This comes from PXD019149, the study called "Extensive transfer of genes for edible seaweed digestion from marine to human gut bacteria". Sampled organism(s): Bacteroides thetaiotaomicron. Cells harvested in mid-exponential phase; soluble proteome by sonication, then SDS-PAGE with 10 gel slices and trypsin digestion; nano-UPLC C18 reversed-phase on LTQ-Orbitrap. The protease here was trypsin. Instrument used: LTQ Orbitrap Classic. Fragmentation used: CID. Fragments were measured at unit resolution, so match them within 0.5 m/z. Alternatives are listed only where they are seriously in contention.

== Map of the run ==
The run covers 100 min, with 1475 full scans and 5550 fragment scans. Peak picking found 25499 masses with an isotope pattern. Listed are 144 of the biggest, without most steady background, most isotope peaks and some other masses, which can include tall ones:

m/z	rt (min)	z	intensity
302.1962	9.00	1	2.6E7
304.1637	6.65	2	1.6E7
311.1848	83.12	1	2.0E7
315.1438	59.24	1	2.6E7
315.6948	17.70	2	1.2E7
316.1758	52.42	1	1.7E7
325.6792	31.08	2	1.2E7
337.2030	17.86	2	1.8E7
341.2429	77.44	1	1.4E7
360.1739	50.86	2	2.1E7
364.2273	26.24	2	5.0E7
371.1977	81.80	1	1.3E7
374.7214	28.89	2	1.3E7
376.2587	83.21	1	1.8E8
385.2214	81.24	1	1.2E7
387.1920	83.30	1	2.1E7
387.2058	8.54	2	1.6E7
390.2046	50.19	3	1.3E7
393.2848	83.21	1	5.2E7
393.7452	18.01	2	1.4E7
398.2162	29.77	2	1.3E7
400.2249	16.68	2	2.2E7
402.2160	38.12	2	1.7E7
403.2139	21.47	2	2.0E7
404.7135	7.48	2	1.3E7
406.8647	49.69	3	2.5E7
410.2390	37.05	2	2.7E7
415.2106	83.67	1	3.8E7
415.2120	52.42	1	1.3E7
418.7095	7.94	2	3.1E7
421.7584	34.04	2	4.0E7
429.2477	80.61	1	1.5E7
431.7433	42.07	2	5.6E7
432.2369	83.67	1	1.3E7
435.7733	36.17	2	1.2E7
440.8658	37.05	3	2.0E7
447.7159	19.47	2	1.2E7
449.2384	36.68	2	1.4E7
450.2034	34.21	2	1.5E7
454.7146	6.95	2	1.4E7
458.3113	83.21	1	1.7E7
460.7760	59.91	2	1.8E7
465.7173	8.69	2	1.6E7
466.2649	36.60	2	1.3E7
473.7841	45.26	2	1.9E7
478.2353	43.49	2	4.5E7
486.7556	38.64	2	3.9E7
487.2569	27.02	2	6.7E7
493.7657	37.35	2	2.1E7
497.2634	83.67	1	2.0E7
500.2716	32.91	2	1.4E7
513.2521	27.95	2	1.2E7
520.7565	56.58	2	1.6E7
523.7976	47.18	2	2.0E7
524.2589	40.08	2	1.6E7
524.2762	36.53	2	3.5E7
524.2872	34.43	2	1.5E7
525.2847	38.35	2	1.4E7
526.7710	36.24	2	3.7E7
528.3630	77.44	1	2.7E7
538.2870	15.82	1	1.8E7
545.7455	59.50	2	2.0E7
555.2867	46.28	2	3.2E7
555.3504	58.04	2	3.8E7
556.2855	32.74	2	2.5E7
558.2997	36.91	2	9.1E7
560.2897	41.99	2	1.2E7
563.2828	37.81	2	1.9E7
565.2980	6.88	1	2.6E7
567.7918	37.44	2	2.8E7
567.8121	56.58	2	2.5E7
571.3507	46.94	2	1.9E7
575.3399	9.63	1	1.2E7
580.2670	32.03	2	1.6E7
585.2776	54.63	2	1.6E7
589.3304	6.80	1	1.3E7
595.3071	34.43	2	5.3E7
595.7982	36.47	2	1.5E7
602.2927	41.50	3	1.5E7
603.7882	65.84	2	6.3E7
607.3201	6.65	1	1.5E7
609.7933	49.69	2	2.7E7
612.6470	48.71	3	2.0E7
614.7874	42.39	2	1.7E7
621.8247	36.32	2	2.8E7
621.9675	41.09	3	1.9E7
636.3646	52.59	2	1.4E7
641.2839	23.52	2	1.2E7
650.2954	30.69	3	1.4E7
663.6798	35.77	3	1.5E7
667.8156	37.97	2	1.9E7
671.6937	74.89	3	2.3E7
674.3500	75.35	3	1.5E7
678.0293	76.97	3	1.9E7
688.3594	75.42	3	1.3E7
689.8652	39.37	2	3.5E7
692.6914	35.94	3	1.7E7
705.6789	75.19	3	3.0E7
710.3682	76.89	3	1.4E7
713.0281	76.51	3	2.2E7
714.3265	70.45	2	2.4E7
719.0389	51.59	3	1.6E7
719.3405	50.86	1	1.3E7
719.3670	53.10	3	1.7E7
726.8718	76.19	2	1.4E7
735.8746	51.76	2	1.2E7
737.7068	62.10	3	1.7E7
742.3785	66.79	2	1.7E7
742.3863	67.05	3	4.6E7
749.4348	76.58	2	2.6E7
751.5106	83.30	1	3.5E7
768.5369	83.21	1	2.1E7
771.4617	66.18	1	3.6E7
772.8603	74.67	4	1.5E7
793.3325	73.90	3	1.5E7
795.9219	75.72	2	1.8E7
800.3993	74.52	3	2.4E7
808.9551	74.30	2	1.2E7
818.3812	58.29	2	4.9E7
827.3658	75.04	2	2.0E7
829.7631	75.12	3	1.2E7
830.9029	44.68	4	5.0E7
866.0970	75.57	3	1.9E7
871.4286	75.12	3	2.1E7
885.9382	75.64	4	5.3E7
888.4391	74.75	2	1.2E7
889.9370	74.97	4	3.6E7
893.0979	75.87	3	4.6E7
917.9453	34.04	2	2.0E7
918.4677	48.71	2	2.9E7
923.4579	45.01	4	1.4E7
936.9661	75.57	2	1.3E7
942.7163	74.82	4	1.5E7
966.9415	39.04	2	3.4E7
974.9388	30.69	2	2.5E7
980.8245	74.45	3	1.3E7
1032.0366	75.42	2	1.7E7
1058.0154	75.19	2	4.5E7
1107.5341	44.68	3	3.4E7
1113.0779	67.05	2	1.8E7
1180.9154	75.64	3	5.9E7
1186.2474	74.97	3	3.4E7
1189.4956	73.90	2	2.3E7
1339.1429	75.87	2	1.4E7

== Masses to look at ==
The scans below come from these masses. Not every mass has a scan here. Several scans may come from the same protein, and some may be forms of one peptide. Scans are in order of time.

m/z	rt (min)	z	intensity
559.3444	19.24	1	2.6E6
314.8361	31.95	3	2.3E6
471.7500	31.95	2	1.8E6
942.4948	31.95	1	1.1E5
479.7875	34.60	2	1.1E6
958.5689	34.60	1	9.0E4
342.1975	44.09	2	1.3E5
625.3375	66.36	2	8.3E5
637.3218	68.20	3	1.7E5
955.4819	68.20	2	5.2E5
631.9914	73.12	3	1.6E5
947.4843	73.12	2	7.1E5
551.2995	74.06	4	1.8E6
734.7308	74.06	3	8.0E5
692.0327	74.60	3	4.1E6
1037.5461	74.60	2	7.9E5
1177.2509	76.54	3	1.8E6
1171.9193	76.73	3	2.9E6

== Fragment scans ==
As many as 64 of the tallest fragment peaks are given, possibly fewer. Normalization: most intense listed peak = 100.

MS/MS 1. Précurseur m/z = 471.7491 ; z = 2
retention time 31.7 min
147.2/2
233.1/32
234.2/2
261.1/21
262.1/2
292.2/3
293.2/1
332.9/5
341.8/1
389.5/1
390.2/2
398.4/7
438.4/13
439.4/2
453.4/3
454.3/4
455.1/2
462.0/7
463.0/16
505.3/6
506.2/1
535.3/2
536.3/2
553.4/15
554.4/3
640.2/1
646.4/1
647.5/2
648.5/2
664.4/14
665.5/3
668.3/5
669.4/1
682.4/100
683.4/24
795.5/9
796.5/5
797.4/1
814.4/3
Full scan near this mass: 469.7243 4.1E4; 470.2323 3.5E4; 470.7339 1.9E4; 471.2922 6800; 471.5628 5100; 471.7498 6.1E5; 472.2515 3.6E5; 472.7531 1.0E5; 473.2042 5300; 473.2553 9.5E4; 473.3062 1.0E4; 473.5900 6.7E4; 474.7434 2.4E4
Rank 1: FLEDYKK, probability 0.99
From: Probable transaldolase (tal, Q8A767)
Fragment assignments: 147.2 is y1; 233.1 is a2; 261.1 is b2; 390.2 is b3; 398.4 is y6++; 438.4 is y3; 439.4 is y3 iso1; 463.0 is precursor-H2O++; 505.3 is b4; 506.2 is b4 iso1; 553.4 is y4; 554.4 is y4 iso1; 664.4 is y5-H2O; 668.3 is b5; 669.4 is b5 iso1; 682.4 is y5; 683.4 is y5 iso1; 795.5 is y6; 796.5 is b6; 797.4 is b6 iso1

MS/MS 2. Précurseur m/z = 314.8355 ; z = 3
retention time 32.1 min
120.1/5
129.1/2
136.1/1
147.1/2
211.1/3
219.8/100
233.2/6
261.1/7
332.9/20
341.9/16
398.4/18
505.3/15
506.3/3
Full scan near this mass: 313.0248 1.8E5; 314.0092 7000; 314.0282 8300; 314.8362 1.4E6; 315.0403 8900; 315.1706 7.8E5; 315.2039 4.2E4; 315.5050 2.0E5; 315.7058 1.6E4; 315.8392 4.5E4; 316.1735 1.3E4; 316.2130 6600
The same neutral mass as scan 1, in a different charge state and at about the same time. Shared peaks include scan 1's b2, b4, y1 and y6++.
Rank 1: FLEDYKK, probability 0.95
From: Probable transaldolase (tal, Q8A767)
Fragment assignments: 136.1 is imm. Y; 147.1 is y1; 219.8 is y3++; 233.2 is a2; 261.1 is b2; 332.9 is y5-H2O++; 341.9 is y5++; 398.4 is y6++; 505.3 is b4; 506.3 is b4 iso1

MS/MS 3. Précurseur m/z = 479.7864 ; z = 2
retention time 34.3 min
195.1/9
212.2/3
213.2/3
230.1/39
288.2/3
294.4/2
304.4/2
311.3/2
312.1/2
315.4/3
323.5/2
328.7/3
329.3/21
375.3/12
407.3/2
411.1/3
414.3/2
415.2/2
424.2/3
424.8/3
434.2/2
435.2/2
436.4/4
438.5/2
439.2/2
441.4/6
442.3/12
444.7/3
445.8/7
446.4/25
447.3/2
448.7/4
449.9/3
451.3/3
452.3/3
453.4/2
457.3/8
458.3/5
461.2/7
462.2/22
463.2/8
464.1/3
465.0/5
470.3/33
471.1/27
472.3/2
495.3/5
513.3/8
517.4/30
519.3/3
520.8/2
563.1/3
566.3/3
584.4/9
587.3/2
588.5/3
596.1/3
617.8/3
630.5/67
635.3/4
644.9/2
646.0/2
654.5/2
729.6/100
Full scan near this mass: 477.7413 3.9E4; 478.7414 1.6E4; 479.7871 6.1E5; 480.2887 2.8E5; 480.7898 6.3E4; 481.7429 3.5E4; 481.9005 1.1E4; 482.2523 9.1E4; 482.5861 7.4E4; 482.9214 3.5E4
Rank 1: TQVLAASIR, probability 0.99
From: Probable transaldolase (tal, Q8A767)
Fragment assignments: 212.2 is b2-H2O; 230.1 is b2; 288.2 is y2; 329.3 is b3; 375.3 is y3; 442.3 is b4; 446.4 is y4; 447.3 is y4 iso1; 495.3 is b5-H2O; 513.3 is b5; 517.4 is y5; 584.4 is b6; 630.5 is y6; 654.5 is b7-NH3; 729.6 is y7

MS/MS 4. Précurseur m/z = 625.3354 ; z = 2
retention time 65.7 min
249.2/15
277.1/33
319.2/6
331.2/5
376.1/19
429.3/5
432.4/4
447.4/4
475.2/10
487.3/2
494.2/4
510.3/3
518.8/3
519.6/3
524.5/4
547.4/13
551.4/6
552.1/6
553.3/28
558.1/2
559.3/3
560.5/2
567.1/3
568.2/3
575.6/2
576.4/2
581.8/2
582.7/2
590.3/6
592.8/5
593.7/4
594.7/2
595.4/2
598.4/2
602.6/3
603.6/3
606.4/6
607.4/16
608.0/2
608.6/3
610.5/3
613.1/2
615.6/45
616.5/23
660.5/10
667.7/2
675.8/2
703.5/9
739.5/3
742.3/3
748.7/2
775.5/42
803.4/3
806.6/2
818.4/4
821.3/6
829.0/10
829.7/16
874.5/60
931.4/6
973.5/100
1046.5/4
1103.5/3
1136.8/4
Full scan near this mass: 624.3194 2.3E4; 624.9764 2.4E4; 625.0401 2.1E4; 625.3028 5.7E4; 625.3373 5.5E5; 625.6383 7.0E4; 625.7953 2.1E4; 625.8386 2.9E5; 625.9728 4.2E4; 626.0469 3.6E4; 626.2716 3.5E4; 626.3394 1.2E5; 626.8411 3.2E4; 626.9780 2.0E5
Rank 1: IYVVDLDIDGK, probability 0.99
From: Large ribosomal subunit protein bL25 (rplY, Q89YZ1)
Fragment assignments: 249.2 is a2; 277.1 is b2; 319.2 is y3; 376.1 is b3; 432.4 is y4; 447.4 is a4; 475.2 is b4; 487.3 is y9++; 547.4 is y5; 590.3 is b5; 660.5 is y6; 703.5 is b6; 775.5 is y7; 818.4 is b7; 874.5 is y8; 931.4 is b8; 973.5 is y9; 1046.5 is b9; 1103.5 is b10

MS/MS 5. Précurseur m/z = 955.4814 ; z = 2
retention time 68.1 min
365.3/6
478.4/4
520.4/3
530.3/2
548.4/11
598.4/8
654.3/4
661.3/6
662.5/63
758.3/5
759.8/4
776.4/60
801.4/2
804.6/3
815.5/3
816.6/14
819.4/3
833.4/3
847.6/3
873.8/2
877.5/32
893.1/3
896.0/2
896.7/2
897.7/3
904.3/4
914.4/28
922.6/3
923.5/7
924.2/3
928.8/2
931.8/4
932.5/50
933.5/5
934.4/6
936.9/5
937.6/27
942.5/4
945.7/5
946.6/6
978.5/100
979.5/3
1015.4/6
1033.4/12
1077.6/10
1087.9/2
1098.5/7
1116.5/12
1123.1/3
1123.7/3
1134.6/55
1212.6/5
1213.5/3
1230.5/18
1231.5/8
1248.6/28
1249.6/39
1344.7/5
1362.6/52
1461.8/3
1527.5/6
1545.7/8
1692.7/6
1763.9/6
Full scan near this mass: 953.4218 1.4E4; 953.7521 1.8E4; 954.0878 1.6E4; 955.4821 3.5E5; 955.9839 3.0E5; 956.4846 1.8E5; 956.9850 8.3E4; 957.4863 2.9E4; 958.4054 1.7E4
Rank 1: YDLGVLDGVTTNPSLM[Oxidation]AK, probability 0.99
From: Probable transaldolase (tal, Q8A767)
Fragment assignments: 478.4 is y4; 520.4 is a5; 530.3 is b5-H2O; 548.4 is b5; 661.3 is b6; 662.5 is y6; 759.8 is y15++; 776.4 is y7 or b7; 815.5 is b8-H2O; 816.6 is y16++; 833.4 is b8; 873.8 is y17++; 877.5 is y8; 914.4 is b9-H2O; 932.5 is b9; 933.5 is b9 iso1; 946.6 is precursor-H2O++; 978.5 is y9; 979.5 is y9 iso1; 1015.4 is b10-H2O; 1033.4 is b10; 1077.6 is y10; 1116.5 is b11-H2O or y11-H2O; 1134.6 is y11; 1230.5 is b12-H2O; 1231.5 is b12-H2O iso1; 1248.6 is b12; 1249.6 is y12; 1344.7 is y13-H2O; 1362.6 is y13; 1461.8 is y14; 1545.7 is b15; 1692.7 is b16; 1763.9 is b17

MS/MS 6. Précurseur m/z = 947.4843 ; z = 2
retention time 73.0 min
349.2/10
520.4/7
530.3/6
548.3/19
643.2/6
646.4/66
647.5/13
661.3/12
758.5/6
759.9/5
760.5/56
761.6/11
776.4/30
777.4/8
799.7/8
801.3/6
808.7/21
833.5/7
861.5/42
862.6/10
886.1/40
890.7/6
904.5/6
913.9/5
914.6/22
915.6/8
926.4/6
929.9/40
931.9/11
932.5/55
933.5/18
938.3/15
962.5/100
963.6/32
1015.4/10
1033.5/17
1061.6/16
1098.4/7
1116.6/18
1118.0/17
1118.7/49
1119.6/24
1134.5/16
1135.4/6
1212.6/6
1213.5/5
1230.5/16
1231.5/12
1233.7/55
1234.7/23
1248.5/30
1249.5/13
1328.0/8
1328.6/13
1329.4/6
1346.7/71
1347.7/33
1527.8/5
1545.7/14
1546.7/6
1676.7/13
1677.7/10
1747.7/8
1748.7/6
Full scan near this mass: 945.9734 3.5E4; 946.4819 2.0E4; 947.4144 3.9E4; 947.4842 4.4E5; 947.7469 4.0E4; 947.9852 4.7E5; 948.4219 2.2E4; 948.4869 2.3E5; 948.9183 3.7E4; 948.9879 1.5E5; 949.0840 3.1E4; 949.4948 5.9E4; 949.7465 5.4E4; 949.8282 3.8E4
Relative to scan 5, the neutral mass is about 15.99 Da lighter. Recurring here: scan 5's b5, b6, b8, b9, b10, b12 and b15. Shifted by that mass: that scan's b16 to 1676.7, y6 to 646.4, y8 to 861.5, y9 to 962.5, y10 to 1061.6.
Rank 1: YDLGVLDGVTTNPSLMAK, probability 0.99
From: Probable transaldolase (tal, Q8A767)
Fragment assignments: 349.2 is y3; 520.4 is a5; 530.3 is b5-H2O; 548.3 is b5; 643.2 is b6-H2O; 646.4 is y6; 647.5 is y6 iso1; 661.3 is b6; 758.5 is b7-H2O; 760.5 is y7; 761.6 is y7 iso1; 776.4 is b7; 777.4 is b7 iso1; 799.7 is y16-H2O++; 808.7 is y16++; 833.5 is b8; 861.5 is y8; 862.6 is y8 iso1; 904.5 is a9; 914.6 is b9-H2O; 915.6 is b9-H2O iso1; 932.5 is b9; 933.5 is b9 iso1; 938.3 is precursor-H2O++; 962.5 is y9; 963.6 is y9 iso1; 1033.5 is b10; 1061.6 is y10; 1116.6 is b11-H2O; 1118.7 is y11; 1119.6 is y11 iso1; 1134.5 is b11; 1135.4 is b11 iso1; 1230.5 is b12-H2O; 1231.5 is b12-H2O iso1; 1233.7 is y12; 1234.7 is y12 iso1; 1248.5 is b12; 1249.5 is b12 iso1; 1328.6 is b13-NH3; 1346.7 is y13; 1347.7 is y13 iso1; 1527.8 is b15-H2O; 1545.7 is b15; 1546.7 is b15 iso1; 1676.7 is b16; 1677.7 is b16 iso1

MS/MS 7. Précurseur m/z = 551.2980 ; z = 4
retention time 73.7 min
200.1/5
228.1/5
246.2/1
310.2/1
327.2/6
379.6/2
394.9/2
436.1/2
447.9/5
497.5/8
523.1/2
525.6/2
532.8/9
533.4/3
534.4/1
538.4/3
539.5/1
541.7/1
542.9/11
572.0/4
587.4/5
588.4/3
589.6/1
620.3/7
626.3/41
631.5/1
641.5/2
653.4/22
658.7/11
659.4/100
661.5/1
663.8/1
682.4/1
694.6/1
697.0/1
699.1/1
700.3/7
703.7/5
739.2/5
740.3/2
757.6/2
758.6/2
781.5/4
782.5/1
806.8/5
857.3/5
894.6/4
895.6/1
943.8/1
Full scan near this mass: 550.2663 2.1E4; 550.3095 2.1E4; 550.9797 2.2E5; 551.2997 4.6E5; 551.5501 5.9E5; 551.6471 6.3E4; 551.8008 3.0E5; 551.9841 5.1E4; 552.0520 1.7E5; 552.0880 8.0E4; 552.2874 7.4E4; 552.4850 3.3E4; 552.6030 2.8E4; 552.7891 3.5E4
Rank 1: NLVYTPHIYVVDLDIDGKK, probability 0.85 / something else, probability 0.15
From: Large ribosomal subunit protein bL25 (rplY, Q89YZ1)
Fragment assignments: 200.1 is a2; 228.1 is b2; 327.2 is b3; 626.3 is y16+++; 653.4 is y17-H2O+++ or y17-NH3+++; 659.4 is y17+++; 806.8 is y14++; 857.3 is y15++

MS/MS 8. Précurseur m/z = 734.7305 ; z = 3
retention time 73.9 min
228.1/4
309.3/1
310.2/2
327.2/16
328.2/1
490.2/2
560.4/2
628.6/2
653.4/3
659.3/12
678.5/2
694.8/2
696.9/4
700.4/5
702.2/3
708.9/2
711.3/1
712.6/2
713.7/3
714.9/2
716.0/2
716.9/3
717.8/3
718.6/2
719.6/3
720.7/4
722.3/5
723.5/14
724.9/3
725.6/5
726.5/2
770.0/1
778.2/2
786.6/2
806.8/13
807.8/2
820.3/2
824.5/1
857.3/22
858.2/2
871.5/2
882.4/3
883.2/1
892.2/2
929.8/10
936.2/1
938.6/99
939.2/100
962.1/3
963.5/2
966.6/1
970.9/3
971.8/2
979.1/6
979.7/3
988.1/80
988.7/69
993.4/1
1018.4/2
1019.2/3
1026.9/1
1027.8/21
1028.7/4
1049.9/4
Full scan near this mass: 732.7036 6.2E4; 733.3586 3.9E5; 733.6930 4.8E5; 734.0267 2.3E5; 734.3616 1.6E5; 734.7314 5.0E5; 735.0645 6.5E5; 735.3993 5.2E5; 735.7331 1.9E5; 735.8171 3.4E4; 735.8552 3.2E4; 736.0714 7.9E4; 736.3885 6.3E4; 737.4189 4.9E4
Same neutral mass as scan 7, at another charge and at about the same time. Shared peaks include that scan's b2, b3, y14++, y15++ and y17+++.
Rank 1: NLVYTPHIYVVDLDIDGKK, probability 0.90
From: Large ribosomal subunit protein bL25 (rplY, Q89YZ1)
Fragment assignments: 228.1 is b2; 327.2 is b3; 659.3 is y17+++; 806.8 is y14++; 857.3 is y15++; 929.8 is y16-H2O++ or y16-NH3++; 938.6 is b8 or y16++; 988.1 is y17++

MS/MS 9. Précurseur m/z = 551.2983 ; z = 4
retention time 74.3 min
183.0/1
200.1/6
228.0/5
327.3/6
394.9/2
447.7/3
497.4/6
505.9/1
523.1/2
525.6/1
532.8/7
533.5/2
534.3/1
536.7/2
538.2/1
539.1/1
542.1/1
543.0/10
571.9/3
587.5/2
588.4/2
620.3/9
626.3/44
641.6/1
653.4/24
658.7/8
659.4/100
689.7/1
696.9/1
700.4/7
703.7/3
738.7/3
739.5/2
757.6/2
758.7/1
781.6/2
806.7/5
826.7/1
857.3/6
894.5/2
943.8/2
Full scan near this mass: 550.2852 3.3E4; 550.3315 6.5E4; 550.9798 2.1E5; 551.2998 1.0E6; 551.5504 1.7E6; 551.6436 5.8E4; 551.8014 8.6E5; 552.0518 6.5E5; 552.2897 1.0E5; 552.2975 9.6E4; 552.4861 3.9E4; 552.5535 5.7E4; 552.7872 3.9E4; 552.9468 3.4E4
The same precursor as scan 7. Recurring here: scan 7's b2, b3, y14++, y15++, y16+++ and y17+++.
Rank 1: NLVYTPHIYVVDLDIDGKK, probability 0.98
From: Large ribosomal subunit protein bL25 (rplY, Q89YZ1)
Fragment assignments: 200.1 is a2; 228.0 is b2; 327.3 is b3; 571.9 is y15+++; 620.3 is y16-H2O+++; 626.3 is y16+++; 653.4 is y17-H2O+++; 659.4 is y17+++; 806.7 is y14++; 857.3 is y15++

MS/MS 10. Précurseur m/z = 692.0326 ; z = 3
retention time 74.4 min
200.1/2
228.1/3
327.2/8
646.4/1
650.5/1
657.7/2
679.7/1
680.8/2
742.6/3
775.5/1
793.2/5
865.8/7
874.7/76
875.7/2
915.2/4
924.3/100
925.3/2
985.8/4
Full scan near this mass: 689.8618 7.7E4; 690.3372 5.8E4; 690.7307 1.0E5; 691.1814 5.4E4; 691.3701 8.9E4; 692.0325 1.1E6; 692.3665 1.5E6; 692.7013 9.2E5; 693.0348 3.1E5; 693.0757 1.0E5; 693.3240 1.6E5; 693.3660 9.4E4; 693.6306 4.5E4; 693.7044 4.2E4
Compared with scan 7, the neutral mass is about 128.09 Da lighter. Shared peaks include scan 7's b2 and b3. Shifted by that mass, divided by the ion's charge: scan 7's y14++ to 742.6 (y13++ here), y15++ to 793.2 (y14++ here).
Rank 1: NLVYTPHIYVVDLDIDGK, probability 0.90
From: Large ribosomal subunit protein bL25 (rplY, Q89YZ1)
Fragment assignments: 228.1 is b2; 327.2 is b3; 742.6 is y13++; 775.5 is y7; 793.2 is y14++; 874.7 is y15++ or y8; 915.2 is y16-H2O++; 924.3 is y16++

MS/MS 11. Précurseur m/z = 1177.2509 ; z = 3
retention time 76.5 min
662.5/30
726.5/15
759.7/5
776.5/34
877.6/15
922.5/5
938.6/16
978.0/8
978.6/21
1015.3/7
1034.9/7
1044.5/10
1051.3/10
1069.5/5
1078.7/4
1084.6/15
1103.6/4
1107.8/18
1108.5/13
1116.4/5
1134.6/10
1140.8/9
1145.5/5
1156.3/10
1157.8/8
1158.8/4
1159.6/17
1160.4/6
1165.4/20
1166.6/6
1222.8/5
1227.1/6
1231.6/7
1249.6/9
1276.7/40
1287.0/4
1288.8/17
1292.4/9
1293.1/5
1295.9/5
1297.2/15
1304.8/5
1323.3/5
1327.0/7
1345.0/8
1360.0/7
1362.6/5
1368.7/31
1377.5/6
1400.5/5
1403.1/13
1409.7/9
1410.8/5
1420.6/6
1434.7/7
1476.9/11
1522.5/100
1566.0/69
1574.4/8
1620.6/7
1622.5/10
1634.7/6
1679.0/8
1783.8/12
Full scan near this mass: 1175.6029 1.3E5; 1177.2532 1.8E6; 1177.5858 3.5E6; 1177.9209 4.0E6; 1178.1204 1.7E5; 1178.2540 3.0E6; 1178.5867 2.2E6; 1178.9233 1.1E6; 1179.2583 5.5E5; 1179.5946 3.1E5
Against scan 5, the neutral mass is about 1619.78 Da heavier. Recurring here: that scan's y6, y8, y9, y11, y12 and y13.
Rank 1: FFIDTANLEQIQEAYDLGVLDGVTTNPSLM[Oxidation]AK, probability 0.90
From: Probable transaldolase (tal, Q8A767)
Fragment assignments: 662.5 is y6; 776.5 is y7; 877.6 is y8; 922.5 is b8; 978.6 is y9; 1084.6 is b19++; 1134.6 is y11; 1227.1 is b22++; 1249.6 is y12; 1276.7 is b23++; 1304.8 is y24++; 1362.6 is y13; 1368.7 is b25-H2O++; 1420.6 is b12; 1574.4 is b29-H2O++; 1783.8 is b15

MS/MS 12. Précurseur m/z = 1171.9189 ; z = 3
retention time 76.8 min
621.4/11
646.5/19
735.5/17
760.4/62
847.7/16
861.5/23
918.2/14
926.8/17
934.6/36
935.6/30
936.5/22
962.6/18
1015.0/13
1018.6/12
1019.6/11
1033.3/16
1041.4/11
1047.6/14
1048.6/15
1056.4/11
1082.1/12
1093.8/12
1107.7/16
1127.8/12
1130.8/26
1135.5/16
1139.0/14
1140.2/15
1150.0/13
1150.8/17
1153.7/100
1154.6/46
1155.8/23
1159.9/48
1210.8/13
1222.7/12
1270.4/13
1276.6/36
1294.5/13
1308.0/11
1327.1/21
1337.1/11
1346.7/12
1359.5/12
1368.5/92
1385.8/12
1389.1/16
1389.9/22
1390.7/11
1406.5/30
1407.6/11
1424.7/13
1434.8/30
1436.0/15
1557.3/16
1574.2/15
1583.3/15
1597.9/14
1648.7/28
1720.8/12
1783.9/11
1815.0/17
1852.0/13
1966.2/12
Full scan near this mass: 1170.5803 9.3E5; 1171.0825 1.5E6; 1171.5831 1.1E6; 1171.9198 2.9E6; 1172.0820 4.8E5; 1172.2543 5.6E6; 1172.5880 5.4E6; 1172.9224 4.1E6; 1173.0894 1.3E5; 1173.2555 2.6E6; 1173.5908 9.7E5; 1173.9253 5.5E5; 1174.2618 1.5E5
Against scan 11, the neutral mass is about 16.00 Da lighter. The peaks in common include scan 11's b15 and b23++. Moved by the same mass: that scan's y6 to 646.5, y7 to 760.4, y8 to 861.5, y9 to 962.6, y13 to 1346.7.
Rank 1: FFIDTANLEQIQEAYDLGVLDGVTTNPSLMAK, probability 0.60 / something else, probability 0.40
From: Probable transaldolase (tal, Q8A767), if the peptide is right
Fragment assignments: 646.5 is y6; 760.4 is y7; 861.5 is y8; 962.6 is y9; 1047.6 is y20++; 1276.6 is b23++; 1327.1 is b24++; 1346.7 is y13; 1434.8 is b26++; 1583.3 is b29++; 1648.7 is b30++; 1783.9 is b15

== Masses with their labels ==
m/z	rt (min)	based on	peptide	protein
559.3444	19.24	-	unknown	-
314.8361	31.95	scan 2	FLEDYKK	tal
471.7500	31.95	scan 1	FLEDYKK	tal
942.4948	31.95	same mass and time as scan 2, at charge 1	FLEDYKK	tal
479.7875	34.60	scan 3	TQVLAASIR	tal
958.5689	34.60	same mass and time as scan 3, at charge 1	TQVLAASIR	tal
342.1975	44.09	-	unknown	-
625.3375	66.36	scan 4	IYVVDLDIDGK	rplY
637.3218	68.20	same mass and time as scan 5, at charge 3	YDLGVLDGVTTNPSLM[Oxidation]AK	tal
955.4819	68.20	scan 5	YDLGVLDGVTTNPSLM[Oxidation]AK	tal
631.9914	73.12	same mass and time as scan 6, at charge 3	YDLGVLDGVTTNPSLMAK	tal
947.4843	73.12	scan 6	YDLGVLDGVTTNPSLMAK	tal
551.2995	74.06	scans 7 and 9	NLVYTPHIYVVDLDIDGKK	rplY
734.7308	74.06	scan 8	NLVYTPHIYVVDLDIDGKK	rplY
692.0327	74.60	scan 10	NLVYTPHIYVVDLDIDGK	rplY
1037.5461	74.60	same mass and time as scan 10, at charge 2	NLVYTPHIYVVDLDIDGK	rplY
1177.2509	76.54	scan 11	FFIDTANLEQIQEAYDLGVLDGVTTNPSLM[Oxidation]AK	tal
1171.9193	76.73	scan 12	FFIDTANLEQIQEAYDLGVLDGVTTNPSLMAK (uncertain)	tal, if the peptide is right

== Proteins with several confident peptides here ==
- Scans 1, 2, 3, 5, 6 and 11: 4 peptides of Probable transaldolase (tal, Q8A767). These scans cover residues 3-34, 162-170 and 209-215 of its 218 residues. Scan 12 may belong here too.
- Scans 4, 7, 8, 9 and 10: 3 peptides of Large ribosomal subunit protein bL25 (rplY, Q89YZ1). These scans cover residues 55-73 of its 196 residues.